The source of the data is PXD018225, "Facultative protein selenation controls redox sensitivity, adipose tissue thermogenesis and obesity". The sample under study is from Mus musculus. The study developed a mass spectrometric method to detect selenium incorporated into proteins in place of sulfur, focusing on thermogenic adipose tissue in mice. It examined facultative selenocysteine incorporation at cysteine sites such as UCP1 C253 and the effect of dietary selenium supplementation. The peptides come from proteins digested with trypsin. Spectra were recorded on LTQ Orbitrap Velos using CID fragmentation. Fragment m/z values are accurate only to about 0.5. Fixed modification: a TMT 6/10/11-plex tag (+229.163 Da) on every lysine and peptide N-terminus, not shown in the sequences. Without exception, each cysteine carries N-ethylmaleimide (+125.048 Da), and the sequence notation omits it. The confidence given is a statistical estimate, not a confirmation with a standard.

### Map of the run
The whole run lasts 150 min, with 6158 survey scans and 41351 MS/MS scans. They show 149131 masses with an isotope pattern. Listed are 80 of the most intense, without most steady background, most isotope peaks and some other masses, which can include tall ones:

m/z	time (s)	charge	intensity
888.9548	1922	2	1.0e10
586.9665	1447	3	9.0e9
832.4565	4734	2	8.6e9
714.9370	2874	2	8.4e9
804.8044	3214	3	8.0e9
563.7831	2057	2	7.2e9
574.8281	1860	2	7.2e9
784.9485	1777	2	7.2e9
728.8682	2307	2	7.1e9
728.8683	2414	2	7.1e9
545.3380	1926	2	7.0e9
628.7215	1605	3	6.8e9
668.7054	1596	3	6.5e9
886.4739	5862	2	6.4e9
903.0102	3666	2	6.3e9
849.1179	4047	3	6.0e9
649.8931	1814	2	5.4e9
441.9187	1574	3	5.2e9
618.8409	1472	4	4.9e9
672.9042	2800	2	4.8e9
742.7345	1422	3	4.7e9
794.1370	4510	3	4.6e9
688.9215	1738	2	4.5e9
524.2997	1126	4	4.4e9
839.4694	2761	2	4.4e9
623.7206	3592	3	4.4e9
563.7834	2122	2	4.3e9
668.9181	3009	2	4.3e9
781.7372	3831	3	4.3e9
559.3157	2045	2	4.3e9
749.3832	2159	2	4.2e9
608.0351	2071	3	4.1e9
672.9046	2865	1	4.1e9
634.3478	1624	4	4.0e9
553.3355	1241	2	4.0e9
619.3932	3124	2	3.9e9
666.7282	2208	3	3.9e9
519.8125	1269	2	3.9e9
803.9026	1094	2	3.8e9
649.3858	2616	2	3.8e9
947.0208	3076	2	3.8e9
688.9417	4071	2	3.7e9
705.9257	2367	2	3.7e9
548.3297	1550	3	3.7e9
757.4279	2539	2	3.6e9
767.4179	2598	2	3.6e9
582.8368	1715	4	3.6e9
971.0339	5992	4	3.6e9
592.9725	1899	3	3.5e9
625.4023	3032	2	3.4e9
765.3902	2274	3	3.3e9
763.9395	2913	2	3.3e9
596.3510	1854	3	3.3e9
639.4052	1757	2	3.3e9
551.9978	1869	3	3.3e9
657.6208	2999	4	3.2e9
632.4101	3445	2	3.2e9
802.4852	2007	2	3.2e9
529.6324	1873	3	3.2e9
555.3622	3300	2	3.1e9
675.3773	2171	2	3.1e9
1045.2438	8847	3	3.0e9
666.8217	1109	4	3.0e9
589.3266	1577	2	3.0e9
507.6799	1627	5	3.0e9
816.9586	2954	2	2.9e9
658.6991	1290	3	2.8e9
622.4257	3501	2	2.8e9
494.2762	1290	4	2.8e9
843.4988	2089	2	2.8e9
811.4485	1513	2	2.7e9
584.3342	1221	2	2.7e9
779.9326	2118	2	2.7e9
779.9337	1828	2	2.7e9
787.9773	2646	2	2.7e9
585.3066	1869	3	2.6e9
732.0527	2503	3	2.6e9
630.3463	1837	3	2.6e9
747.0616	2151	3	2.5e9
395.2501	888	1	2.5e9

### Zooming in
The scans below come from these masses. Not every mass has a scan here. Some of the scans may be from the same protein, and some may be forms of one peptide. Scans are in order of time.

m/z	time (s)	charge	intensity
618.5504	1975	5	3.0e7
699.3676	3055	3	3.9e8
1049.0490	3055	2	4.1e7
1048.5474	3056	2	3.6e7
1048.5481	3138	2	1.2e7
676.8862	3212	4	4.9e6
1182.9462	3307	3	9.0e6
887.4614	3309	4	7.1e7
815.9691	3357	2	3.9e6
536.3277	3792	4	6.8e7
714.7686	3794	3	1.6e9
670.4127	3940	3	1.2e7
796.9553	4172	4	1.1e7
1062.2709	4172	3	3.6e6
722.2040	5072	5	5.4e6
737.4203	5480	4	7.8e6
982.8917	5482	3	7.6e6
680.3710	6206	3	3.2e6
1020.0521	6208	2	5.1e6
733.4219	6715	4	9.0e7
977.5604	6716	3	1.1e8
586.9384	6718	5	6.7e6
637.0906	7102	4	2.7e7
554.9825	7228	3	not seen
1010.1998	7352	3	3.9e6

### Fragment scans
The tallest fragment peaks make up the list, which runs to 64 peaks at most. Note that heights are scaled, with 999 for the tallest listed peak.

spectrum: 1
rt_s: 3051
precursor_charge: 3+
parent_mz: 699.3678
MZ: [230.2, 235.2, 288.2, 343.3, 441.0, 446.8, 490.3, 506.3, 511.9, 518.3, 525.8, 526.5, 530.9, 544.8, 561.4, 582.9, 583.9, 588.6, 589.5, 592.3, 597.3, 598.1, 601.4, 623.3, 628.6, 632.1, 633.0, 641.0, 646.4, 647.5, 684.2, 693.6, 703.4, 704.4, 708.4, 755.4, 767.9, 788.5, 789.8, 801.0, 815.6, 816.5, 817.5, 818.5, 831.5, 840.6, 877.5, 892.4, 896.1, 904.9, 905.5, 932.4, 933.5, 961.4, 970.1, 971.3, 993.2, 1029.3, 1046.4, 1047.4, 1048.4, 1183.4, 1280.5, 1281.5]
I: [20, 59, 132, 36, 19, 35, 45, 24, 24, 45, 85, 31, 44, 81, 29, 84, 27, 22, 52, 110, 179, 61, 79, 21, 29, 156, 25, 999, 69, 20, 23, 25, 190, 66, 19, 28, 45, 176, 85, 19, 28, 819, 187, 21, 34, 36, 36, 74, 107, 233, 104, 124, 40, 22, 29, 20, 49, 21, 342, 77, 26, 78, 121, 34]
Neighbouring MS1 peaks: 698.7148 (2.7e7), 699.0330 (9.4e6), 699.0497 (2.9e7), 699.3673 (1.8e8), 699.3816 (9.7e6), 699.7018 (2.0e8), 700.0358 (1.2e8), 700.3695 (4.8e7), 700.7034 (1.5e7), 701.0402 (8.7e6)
Rank 1: IFVGGIPHNCGETELR [very high]
From: DAZ-associated protein 1 (Dazap1, Q9JII5)
Assignments:
ion	m/z
y10++	641.0
b6	816.5
y8	1046.4
b14++	904.9
b5	703.4
b6 M+1	817.5
a6	788.5
y10-H2O++ or y10-NH3++	632.1
y2	288.2
y7	932.4
y10	1280.5
y9++	592.3
b14-H2O++	896.1
b8++	525.8
b9++	582.9
y8 M+1	1047.4
b4	646.4
y4	518.3
b2	490.3
y7 M+1	933.5
b13++	840.6
b1	343.3
y15++	877.5
y10 M+1	1281.5
a3	561.4
b15++	961.4
b4 M+1	647.5

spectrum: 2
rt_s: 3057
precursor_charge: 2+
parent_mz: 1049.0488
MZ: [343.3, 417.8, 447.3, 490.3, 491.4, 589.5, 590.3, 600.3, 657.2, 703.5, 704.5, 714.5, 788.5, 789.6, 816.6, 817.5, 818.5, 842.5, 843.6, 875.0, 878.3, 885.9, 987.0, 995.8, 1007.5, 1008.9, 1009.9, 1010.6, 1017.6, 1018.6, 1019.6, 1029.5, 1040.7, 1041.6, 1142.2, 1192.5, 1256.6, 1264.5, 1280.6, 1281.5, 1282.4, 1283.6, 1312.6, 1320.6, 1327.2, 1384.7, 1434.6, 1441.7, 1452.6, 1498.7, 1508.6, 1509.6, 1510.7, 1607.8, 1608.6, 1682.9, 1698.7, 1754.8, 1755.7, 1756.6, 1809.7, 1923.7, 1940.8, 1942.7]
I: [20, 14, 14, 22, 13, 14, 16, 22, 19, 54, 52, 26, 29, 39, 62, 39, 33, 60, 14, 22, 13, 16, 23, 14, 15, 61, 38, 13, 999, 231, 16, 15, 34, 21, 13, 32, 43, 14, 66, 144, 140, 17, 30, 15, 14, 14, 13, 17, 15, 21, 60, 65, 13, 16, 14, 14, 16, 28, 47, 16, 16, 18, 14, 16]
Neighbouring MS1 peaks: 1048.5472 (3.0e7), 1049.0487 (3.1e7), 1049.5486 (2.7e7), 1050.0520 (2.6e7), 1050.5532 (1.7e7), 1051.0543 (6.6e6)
Against scan 1, this peptide measures about 1.00 Da heavier. Recurring here: that scan's b1, b2, b5 and b6.
Rank 1: IFVGGIPHN[Deamidated]CGETELR [moderate]
From: DAZ-associated protein 1 (Dazap1, Q9JII5), if the peptide is right
Assignments:
ion	m/z
y10	1281.5
y10 M+1	1282.4
y13 M+1	1509.6
b6	816.6
y13	1508.6
b5	703.5
b6 M+1	817.5
a6	788.5
y15	1754.8
b2	490.3
b1	343.3

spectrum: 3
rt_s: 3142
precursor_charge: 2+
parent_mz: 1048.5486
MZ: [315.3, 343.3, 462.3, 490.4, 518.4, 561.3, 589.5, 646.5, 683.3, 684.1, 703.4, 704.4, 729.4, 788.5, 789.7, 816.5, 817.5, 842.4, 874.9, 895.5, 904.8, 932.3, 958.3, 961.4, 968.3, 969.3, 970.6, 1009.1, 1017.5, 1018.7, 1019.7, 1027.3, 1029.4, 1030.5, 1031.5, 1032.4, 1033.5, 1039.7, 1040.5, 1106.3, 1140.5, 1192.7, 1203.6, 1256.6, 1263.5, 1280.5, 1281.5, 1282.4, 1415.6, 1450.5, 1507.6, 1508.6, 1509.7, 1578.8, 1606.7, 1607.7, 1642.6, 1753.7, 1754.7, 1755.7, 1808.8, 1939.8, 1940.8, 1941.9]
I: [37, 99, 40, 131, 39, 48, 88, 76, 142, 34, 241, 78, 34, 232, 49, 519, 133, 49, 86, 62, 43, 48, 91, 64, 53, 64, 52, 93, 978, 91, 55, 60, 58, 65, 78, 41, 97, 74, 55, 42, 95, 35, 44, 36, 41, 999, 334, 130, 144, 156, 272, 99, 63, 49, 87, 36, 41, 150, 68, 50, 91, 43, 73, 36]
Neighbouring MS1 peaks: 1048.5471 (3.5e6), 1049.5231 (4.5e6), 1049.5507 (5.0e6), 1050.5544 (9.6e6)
Same neutral mass as scan 1, at another charge, but 2 min later. The peaks in common include that scan's b1, b2, b4, b5, b6, y4, y7 and y10.
Rank 1: IFVGGIPHNCGETELR [very high]
From: DAZ-associated protein 1 (Dazap1, Q9JII5)
Assignments:
ion	m/z
y10	1280.5
b6	816.5
y10 M+1	1281.5
y13	1507.6
b5	703.4
a6	788.5
y12	1450.5
y15	1753.7
b6 M+1	817.5
b2	490.4
y13 M+1	1508.6
b1	343.3
b14	1808.8
b3	589.5
y14	1606.7
b4	646.5
precursor-H2O++	1039.7
y15 M+1	1754.7
b7-H2O	895.5
y8-NH3	1029.4
b12	1578.8
a3	561.3
y7	932.3
y10-NH3	1263.5
a2	462.3
y4	518.4
a1	315.3
y14 M+1	1607.7

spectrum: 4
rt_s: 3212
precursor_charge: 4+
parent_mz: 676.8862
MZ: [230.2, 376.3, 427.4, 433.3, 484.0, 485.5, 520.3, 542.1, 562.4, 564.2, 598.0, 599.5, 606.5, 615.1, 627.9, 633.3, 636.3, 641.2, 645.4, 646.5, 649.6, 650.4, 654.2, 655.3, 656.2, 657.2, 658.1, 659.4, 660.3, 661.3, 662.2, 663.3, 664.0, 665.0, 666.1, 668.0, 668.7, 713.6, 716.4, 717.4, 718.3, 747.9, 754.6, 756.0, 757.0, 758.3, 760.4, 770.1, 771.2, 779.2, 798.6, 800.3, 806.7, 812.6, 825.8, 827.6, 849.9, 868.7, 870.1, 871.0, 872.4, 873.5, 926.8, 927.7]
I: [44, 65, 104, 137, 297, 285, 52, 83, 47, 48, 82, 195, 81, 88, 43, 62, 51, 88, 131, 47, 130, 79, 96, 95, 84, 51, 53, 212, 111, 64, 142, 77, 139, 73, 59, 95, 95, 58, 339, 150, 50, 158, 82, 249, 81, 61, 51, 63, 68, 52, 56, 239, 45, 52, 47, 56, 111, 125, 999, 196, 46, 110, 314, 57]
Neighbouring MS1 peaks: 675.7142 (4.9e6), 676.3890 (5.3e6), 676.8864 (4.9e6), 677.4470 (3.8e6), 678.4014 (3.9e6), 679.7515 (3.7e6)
Rank 1: GPKLDIDTPDIDIHGPEGK [very high]
From: AHNAK nucleoprotein (Ahnak, E9Q616)
Assignments:
ion	m/z
b12++	870.1
y5	716.4
b13++	926.8
y7++	484.0
b5++	485.5
b10++	756.0
y4	659.4
b7++	599.5
y5 M+1	717.4
b14+++	664.0
y2	433.3
y14++	868.7
y4 M+1	660.3
y6++	427.4
y9++	598.0
y12++	754.6
y1	376.3
a3	713.6
y3	562.4

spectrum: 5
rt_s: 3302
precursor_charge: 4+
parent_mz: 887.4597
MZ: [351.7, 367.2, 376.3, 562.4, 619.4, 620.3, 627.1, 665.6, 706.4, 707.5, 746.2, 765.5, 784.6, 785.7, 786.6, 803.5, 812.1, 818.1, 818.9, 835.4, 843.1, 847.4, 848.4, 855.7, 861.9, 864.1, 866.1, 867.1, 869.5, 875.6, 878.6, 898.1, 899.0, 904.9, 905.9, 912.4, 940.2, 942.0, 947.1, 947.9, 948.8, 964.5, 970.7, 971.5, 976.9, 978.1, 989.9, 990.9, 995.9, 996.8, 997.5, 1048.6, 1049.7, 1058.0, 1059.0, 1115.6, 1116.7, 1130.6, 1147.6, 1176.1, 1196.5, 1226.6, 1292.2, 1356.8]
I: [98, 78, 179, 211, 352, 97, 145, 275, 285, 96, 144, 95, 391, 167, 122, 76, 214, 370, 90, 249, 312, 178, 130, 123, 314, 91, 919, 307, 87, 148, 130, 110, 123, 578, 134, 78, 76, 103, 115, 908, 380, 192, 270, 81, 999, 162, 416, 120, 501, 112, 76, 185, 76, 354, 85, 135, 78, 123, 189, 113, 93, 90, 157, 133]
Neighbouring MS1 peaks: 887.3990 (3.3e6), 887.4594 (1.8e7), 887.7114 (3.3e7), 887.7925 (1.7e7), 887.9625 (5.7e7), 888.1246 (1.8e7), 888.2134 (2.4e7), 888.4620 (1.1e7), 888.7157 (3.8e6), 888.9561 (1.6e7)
Rank 1: KDIANYNKEDDIEDTMEESGWK [very high]
From: Transmembrane 9 superfamily member 4 (Tm9sf4, Q8BH24)
Assignments:
ion	m/z
b19+++	976.9
b18+++ or y14-H2O++	947.9
b17+++	904.9
b20+++	995.9
b14+++	784.6
b8++ or b15+++	818.1
b21+++	1058.0
y3	619.4
b16+++	861.9
y4	706.4
b11+++	665.6
y2	562.4
y6	964.5
y1	376.3
b16++	1292.2
b17++	1356.8
b14++	1176.1
b2++	351.7
y3 M+1	620.3
y4 M+1	707.5
y8	1196.5
b15++	1226.6
b11++	997.5
b10++	940.2

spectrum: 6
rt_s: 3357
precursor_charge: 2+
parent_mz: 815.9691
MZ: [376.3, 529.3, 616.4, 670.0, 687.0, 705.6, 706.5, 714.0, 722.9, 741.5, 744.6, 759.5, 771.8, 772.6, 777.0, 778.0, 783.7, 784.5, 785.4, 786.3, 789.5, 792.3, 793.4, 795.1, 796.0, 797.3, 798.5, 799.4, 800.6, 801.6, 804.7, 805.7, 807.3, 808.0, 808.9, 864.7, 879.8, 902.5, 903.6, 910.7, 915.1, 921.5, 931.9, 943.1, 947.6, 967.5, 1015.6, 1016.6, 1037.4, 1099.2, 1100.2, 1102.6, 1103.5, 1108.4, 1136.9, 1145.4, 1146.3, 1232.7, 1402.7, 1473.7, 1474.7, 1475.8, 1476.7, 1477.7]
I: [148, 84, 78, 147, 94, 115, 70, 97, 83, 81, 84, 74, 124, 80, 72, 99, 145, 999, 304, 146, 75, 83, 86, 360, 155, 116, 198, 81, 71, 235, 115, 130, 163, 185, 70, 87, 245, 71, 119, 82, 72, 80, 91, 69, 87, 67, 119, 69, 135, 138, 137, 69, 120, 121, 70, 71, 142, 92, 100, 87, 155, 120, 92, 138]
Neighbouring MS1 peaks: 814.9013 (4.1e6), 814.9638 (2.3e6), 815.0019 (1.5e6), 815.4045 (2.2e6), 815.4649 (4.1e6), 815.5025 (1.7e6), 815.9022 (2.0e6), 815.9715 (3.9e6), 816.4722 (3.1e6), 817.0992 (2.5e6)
Rank 1: GLESLGCIQK [high]
From: General transcription factor 3C polypeptide 1 (Gtf3c1, Q8K284)
Assignments:
ion	m/z
precursor-H2O++	807.3
y1	376.3
y6	1015.6
b3	529.3
b4	616.4
y5	902.5
y6 M+1	1016.6
y7	1102.6

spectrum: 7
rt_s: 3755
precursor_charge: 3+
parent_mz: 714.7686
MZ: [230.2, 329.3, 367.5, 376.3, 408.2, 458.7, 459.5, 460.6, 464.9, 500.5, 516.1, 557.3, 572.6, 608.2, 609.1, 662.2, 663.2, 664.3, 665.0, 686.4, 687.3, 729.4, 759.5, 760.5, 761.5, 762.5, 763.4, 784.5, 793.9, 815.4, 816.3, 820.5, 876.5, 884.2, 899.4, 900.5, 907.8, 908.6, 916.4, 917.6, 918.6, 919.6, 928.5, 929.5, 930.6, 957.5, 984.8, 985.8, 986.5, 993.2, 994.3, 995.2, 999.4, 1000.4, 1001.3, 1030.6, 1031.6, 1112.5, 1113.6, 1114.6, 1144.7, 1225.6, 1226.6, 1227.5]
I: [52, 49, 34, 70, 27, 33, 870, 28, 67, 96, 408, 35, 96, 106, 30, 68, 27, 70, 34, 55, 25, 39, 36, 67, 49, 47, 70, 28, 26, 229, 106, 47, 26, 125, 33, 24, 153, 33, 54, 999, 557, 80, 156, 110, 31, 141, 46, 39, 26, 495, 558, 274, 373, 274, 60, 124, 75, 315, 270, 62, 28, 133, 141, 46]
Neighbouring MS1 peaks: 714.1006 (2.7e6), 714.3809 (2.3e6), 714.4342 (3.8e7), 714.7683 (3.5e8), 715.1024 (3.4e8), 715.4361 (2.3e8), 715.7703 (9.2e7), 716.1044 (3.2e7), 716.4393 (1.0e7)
Rank 1: VCEEIAIIPSKK [very high]
From: Small ribosomal subunit protein eS17 (Rps17, P63276)
Assignments:
ion	m/z
y4	917.6
y4++	459.5
y4 M+1	918.6
y5++	516.1
b6	999.4
b7	1112.5
b6 M+1	1000.4
b7 M+1	1113.6
b4	815.4
b5	928.5
y11++	907.8
b8	1225.6
b11++	884.2
y5	1030.6
b5 M+1	929.5
b4 M+1	816.3
y7++	608.2
b6++	500.5
y6++	572.6
y5 M+1	1031.6
y1	376.3
y8++	664.3
b3	686.4
b1	329.3
y3	820.5
b2	557.3
b3 M+1	687.3

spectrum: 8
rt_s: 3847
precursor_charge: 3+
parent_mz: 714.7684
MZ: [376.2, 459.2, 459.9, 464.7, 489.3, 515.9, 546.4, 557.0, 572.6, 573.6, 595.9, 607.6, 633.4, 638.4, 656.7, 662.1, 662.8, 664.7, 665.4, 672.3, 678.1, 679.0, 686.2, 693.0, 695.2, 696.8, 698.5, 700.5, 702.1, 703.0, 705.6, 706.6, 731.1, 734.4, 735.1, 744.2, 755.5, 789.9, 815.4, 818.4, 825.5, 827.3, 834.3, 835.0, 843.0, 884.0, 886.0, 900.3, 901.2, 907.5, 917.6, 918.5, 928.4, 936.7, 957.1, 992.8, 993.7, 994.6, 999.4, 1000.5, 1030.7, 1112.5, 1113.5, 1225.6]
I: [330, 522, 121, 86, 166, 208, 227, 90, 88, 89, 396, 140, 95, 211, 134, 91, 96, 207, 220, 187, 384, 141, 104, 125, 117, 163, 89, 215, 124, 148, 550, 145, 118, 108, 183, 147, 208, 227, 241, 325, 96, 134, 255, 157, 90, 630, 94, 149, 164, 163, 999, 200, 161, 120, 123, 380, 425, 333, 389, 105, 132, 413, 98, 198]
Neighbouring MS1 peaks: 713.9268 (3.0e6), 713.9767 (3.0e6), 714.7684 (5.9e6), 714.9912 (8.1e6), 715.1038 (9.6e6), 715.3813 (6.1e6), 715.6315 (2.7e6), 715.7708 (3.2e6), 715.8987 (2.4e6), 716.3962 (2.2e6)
The same precursor as scan 7, but 2 min later. Shared peaks include scan 7's y1, y4, y4++, y5, y5++, y6++, y8++ and y11++.
Rank 1: VCEEIAIIPSKK [very high]
From: Small ribosomal subunit protein eS17 (Rps17, P63276)
Assignments:
ion	m/z
y4	917.6
b11++	884.0
b10++	705.6
y4++	459.2
b7	1112.5
b6	999.4
y1	376.2
b4	815.4
y5++	515.9
y8++	664.7
y4 M+1	918.5
b8	1225.6
y11++	907.5
b5	928.4
y5	1030.7
b6 M+1	1000.5
b3	686.2
b7 M+1	1113.5
b7++	557.0
y6++	572.6

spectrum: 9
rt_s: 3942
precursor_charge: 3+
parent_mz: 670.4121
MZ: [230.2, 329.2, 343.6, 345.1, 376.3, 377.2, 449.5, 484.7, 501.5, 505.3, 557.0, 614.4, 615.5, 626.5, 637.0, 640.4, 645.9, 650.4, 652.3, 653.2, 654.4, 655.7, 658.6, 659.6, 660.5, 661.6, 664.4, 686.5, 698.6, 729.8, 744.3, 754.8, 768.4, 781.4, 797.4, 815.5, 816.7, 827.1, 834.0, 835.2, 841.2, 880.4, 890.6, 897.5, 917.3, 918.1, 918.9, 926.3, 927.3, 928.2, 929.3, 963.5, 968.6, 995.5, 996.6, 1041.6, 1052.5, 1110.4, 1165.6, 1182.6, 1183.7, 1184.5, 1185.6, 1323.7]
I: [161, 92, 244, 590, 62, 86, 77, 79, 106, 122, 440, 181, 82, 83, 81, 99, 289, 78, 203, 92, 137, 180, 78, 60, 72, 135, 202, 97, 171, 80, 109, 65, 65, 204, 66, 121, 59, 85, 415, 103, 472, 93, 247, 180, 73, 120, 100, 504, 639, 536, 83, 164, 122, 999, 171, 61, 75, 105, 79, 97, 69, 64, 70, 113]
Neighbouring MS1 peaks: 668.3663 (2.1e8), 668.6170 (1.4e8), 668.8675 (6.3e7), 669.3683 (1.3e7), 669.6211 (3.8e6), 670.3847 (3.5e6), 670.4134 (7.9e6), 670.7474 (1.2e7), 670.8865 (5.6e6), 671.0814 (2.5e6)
Rank 1: LGTIGPEALLEKPGR [very high]
From: Uncharacterized protein C6orf47 homolog (D17h6s53e, Q9Z1R4)
Assignments:
ion	m/z
b12++	841.2
y8++	557.0
y14++	834.0
precursor-H2O+++	664.4
b4	614.4
b7	897.5
y11++	698.6
b8	968.6
y5	815.5
b14++	918.1
b11	1323.7
b3	501.5
y4	686.5
y3	329.2
b4 M+1	615.5
b8++	484.7
b7++	449.5
y5-H2O	797.4
b6	768.4
y7	1041.6

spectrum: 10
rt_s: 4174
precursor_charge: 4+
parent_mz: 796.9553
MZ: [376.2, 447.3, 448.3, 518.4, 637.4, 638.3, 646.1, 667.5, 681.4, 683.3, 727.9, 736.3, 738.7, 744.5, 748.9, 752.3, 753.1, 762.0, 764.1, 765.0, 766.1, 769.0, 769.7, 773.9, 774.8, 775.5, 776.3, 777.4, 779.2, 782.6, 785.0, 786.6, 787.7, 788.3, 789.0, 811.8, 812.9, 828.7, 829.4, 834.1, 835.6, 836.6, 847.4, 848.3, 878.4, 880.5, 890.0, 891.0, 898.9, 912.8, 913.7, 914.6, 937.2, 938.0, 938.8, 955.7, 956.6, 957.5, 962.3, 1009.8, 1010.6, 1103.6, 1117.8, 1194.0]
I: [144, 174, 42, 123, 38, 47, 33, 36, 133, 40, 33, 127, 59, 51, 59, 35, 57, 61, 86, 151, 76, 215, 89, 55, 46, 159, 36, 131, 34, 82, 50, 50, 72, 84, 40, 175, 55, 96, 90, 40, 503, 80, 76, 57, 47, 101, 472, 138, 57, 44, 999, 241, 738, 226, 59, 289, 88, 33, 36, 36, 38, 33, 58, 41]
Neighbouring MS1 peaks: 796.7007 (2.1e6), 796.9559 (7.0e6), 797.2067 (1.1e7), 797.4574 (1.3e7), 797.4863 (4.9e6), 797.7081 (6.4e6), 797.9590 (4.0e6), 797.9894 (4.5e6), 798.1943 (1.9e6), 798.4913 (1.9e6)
Rank 1: ERHFVTISSPLATQIPQAVGAAYAAK [very high]
From: 2-oxoisovalerate dehydrogenase subunit alpha, mitochondrial (Bckdha, P50136)
Assignments:
ion	m/z
b24+++	913.7
b25+++	937.2
b23+++ or b14-H2O++	890.0
b15++	955.7
b21+++	811.8
y2	447.3
y1	376.2
y4	681.4
b18+++	736.3
y3	518.4
y7	880.5
b20+++	788.3
b11++	748.9
b14++	898.9
y11++	638.3
y2 M+1	448.3
b18++	1103.6

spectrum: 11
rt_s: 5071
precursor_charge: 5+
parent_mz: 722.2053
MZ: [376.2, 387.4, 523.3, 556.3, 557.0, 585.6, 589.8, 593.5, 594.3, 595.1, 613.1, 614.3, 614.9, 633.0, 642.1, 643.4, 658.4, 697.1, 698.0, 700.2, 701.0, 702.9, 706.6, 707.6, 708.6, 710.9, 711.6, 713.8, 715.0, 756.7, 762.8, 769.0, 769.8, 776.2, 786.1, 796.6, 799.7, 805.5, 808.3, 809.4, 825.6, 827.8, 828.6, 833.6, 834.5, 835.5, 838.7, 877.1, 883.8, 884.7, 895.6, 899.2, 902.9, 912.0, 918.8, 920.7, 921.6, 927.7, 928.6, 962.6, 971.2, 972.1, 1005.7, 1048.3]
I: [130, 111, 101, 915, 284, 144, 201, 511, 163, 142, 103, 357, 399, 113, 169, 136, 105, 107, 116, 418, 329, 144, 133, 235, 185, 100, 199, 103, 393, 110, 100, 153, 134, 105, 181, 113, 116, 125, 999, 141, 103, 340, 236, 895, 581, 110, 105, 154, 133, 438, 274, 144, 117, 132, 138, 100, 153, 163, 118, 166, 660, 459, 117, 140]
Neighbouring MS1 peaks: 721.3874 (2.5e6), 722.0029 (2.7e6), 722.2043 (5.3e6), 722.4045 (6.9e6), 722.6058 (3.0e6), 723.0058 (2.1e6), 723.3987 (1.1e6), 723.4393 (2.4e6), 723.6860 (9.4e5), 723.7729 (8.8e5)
Rank 1: LEGEIKVPDVDISSPGINVEAPDIHM[Oxidation]K with an M+1 precursor [high]
From: AHNAK nucleoprotein (Ahnak, E9Q616)
Assignments:
ion	m/z
y13+++	556.3
y13++	833.6
b14++	971.2
y8++	593.5
y10++	700.2
y15+++ or b7++	614.3
b11++	827.8
b13++	927.7
y14++	877.1
b16++	1048.3
y1	376.2
b4	658.4
y2	523.3
y15++	920.7

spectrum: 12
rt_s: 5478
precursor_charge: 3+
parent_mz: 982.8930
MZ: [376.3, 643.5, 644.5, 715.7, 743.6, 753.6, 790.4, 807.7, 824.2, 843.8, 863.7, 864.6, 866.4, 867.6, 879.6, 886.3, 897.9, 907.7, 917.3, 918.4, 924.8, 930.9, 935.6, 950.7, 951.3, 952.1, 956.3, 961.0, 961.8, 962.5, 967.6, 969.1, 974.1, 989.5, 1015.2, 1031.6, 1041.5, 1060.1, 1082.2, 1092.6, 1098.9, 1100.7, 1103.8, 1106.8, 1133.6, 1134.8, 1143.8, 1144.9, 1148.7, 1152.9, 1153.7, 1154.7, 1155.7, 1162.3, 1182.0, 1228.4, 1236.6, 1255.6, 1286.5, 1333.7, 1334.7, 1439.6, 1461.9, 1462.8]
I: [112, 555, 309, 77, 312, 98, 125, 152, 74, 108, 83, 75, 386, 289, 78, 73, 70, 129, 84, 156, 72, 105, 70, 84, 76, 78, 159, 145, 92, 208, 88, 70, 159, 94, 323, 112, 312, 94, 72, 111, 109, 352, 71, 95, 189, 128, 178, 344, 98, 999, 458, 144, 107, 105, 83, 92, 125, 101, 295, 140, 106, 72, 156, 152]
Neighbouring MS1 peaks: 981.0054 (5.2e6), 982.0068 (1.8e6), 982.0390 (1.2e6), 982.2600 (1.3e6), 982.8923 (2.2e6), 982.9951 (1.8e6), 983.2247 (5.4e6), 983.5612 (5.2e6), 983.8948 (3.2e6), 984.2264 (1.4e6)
Rank 1: GPAIGGALPGISIQGPEGNLQM[Oxidation]PGIK [high]
From: AHNAK nucleoprotein (Ahnak, E9Q616)
Assignments:
ion	m/z
b22++	1152.9
y4	643.5
b8	866.4
b20++	1015.2
y18++	1041.5
y12++	743.6
y4 M+1	644.5
b25++	1286.5
b11	1133.6
b22-H2O++	1143.8
b14	1461.9
y6	918.4
y13++	807.7
b14 M+1	1462.8
b13	1333.7
y15++	907.7
y5	790.4
y1	376.3
y7	1031.6
b13 M+1	1334.7
b7	753.6
a9	935.6

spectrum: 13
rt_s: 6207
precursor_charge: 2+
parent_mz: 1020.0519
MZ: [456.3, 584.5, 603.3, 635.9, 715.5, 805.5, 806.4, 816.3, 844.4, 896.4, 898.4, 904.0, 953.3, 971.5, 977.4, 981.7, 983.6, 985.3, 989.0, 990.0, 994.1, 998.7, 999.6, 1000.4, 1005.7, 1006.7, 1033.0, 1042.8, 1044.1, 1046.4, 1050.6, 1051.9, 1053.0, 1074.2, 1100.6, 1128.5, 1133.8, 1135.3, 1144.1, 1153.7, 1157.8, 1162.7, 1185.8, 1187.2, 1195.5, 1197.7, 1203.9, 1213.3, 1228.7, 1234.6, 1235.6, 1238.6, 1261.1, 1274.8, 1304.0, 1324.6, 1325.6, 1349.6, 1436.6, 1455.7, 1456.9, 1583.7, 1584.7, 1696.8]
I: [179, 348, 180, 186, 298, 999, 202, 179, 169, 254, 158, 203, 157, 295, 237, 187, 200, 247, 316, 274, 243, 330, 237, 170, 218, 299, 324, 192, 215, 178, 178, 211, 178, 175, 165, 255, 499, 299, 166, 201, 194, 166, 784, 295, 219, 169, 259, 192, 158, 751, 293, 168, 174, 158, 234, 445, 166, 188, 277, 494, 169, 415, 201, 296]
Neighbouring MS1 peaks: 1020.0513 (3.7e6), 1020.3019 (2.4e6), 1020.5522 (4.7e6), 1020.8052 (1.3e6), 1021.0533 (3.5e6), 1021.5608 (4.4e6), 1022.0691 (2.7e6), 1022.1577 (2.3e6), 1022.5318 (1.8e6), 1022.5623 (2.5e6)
Rank 1: LLFSDVYQEMPAQLR [very high]
From: 2-oxoisovalerate dehydrogenase subunit alpha, mitochondrial (Bckdha, P50136)
Assignments:
ion	m/z
b5	805.5
y10	1234.6
b10	1455.7
b9	1324.6
y13	1583.7
y5	584.5
y6	715.5
y14	1696.8
y10 M+1	1235.6
y12	1436.6
b8	1195.5
b5 M+1	806.4
y13 M+1	1584.7
y11	1349.6
b3	603.3
b2	456.3
y7	844.4
b9 M+1	1325.6

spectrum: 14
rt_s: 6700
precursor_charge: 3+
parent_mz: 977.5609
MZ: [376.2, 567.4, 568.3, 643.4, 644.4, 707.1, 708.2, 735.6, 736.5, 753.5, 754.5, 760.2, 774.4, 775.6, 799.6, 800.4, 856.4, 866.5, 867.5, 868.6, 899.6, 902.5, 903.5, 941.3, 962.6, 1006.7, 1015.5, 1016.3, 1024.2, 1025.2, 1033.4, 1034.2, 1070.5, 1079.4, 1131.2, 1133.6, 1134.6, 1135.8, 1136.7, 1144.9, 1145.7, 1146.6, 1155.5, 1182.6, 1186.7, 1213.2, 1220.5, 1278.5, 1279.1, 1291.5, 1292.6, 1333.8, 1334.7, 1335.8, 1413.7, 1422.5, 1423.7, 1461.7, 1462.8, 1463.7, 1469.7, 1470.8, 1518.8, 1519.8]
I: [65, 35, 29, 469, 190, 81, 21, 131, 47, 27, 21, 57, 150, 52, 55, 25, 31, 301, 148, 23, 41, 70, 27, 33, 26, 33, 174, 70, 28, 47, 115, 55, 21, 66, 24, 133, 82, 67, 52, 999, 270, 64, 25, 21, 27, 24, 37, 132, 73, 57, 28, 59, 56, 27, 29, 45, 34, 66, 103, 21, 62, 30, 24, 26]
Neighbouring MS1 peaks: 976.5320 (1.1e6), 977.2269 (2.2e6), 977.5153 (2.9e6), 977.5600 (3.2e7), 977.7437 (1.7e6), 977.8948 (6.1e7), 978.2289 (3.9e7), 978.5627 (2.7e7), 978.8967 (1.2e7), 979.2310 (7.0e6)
Against scan 12, this peptide measures about 16.00 Da lighter. Recurring here: that scan's b7, b8, b11, b13, b14, y1 and y4. Moved by the same mass, divided by the ion's charge: scan 12's b22++ to 1144.9, b25++ to 1278.5, y5 to 774.4, y6 to 902.5, y12++ to 735.6.
Rank 1: GPAIGGALPGISIQGPEGNLQMPGIK [very high]
From: AHNAK nucleoprotein (Ahnak, E9Q616)
Assignments:
ion	m/z
b22++	1144.9
y4	643.4
b8	866.5
y4 M+1	644.4
y7 or b20++	1015.5
y5	774.4
b8 M+1	867.5
b11	1133.6
b25++	1278.5
y12++	735.6
y18++	1033.4
b11 M+1	1134.6
y11++	707.1
y6	902.5
b14	1461.7
y1	376.2
y12	1469.7
b13	1333.8
b13 M+1	1334.7
y5 M+1	775.6
y15++	899.6
y12 M+1	1470.8
y6 M+1	903.5
y9	1186.7
b7	753.5
b15 M+1	1519.8
b15	1518.8

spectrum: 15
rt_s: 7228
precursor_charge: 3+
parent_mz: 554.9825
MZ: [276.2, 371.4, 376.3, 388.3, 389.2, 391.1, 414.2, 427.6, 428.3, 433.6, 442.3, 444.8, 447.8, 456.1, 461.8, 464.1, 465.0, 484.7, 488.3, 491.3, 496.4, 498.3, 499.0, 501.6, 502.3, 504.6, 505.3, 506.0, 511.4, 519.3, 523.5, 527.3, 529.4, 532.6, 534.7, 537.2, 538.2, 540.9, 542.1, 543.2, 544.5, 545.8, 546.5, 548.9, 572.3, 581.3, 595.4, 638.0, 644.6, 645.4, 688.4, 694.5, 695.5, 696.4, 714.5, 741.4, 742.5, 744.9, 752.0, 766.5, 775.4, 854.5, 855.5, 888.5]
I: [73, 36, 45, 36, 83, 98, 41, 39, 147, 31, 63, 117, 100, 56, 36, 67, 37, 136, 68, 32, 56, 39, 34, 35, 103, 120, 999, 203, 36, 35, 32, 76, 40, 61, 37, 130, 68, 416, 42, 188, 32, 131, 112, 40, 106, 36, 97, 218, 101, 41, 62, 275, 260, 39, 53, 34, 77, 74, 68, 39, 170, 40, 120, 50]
Rank 1: ESDTLLSWILTR [very high]
From: C2 domain-containing protein 2 (C2cd2, E9Q3C1)
Assignments:
ion	m/z
b10++	694.5
b9++	638.0
b3-H2O or y9-H2O++	543.2
b5 or y6	775.4
b2-H2O	428.3
y7++ or b6++	444.8
b8-H2O++	572.3
y4	502.3
y3	389.2
y2	276.2
y5	688.4

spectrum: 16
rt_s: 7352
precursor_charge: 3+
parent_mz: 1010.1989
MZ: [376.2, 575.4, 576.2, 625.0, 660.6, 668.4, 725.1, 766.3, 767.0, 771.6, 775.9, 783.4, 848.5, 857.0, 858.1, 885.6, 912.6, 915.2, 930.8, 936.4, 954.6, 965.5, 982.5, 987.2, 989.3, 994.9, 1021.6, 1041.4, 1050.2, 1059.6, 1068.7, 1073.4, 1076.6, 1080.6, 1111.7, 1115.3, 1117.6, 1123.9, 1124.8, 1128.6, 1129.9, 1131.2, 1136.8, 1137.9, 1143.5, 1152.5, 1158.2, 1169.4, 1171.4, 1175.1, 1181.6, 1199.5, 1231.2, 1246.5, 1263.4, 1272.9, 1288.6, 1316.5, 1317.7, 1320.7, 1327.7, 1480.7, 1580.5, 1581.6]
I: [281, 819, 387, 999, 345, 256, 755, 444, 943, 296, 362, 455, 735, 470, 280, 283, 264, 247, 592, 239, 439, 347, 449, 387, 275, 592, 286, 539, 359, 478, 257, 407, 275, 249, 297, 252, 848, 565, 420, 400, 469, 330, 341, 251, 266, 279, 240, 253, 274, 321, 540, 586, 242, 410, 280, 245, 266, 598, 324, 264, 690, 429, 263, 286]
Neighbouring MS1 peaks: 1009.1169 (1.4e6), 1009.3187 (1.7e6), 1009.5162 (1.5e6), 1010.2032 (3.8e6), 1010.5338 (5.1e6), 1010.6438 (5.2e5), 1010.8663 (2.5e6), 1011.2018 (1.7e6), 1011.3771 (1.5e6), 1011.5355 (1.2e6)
Rank 1: ALPLFLHQVAETYFQEEDYEK [very high]
From: Consortin (Cnst, Q8CBC4)
Assignments:
ion	m/z
b9++	625.0
b8++	575.4
b11++	725.1
y8	1316.5
b15++	994.9
b14++	930.8
b17++	1123.9
b18++	1181.6
y6	1041.4
b13++	857.0
y16++	1129.9
y4	783.4
y15++	1073.4
b12++	775.9
b10++	660.6
y8 M+1	1317.7
b5	771.6
b7	1021.6
y10 M+1	1581.6
y1	376.2
y7-NH3	1152.5
y5	912.6
y10	1580.5
y3	668.4
y7	1169.4

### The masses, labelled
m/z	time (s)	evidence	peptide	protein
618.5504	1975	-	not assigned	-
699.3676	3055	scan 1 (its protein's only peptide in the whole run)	IFVGGIPHNCGETELR	Dazap1 (rests on one peptide)
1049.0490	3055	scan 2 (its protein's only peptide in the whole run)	IFVGGIPHN[Deamidated]CGETELR (uncertain)	Dazap1, if the peptide is right (rests on one peptide)
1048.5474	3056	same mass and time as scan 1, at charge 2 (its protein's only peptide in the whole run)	IFVGGIPHNCGETELR	Dazap1 (rests on one peptide)
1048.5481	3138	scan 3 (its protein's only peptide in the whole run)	IFVGGIPHNCGETELR	Dazap1 (rests on one peptide)
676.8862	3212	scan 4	GPKLDIDTPDIDIHGPEGK	Ahnak
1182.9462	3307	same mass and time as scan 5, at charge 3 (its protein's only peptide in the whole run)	KDIANYNKEDDIEDTMEESGWK	Tm9sf4 (rests on one peptide)
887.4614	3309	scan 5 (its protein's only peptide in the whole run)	KDIANYNKEDDIEDTMEESGWK	Tm9sf4 (rests on one peptide)
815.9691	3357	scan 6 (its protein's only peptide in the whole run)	GLESLGCIQK	Gtf3c1 (rests on one peptide)
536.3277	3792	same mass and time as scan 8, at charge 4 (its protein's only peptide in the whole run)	VCEEIAIIPSKK	Rps17 (rests on one peptide)
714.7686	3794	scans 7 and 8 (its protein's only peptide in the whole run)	VCEEIAIIPSKK	Rps17 (rests on one peptide)
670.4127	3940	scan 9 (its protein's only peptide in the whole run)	LGTIGPEALLEKPGR	D17h6s53e (rests on one peptide)
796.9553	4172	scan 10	ERHFVTISSPLATQIPQAVGAAYAAK	Bckdha
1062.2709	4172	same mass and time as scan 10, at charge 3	ERHFVTISSPLATQIPQAVGAAYAAK	Bckdha
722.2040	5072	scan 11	LEGEIKVPDVDISSPGINVEAPDIHM[Oxidation]K with an M+1 precursor	Ahnak
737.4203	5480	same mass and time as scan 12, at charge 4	GPAIGGALPGISIQGPEGNLQM[Oxidation]PGIK	Ahnak
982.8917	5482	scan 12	GPAIGGALPGISIQGPEGNLQM[Oxidation]PGIK	Ahnak
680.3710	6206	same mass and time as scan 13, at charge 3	LLFSDVYQEMPAQLR	Bckdha
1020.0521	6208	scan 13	LLFSDVYQEMPAQLR	Bckdha
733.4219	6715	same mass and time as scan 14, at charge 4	GPAIGGALPGISIQGPEGNLQMPGIK	Ahnak
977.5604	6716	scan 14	GPAIGGALPGISIQGPEGNLQMPGIK	Ahnak
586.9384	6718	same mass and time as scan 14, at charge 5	GPAIGGALPGISIQGPEGNLQMPGIK	Ahnak
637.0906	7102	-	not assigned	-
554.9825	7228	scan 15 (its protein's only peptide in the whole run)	ESDTLLSWILTR	C2cd2 (rests on one peptide)
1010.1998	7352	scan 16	ALPLFLHQVAETYFQEEDYEK	Cnst

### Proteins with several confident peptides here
- Scans 4, 11, 12 and 14: 3 peptides of AHNAK nucleoprotein (Ahnak, E9Q616). These scans cover residues 4335-4353, 4893-4919 and 5253-5278 of its 5656 residues.
- Scans 10 and 13: 2 peptides of 2-oxoisovalerate dehydrogenase subunit alpha, mitochondrial (Bckdha, P50136). These scans cover residues 196-221 and 404-418 of its 442 residues.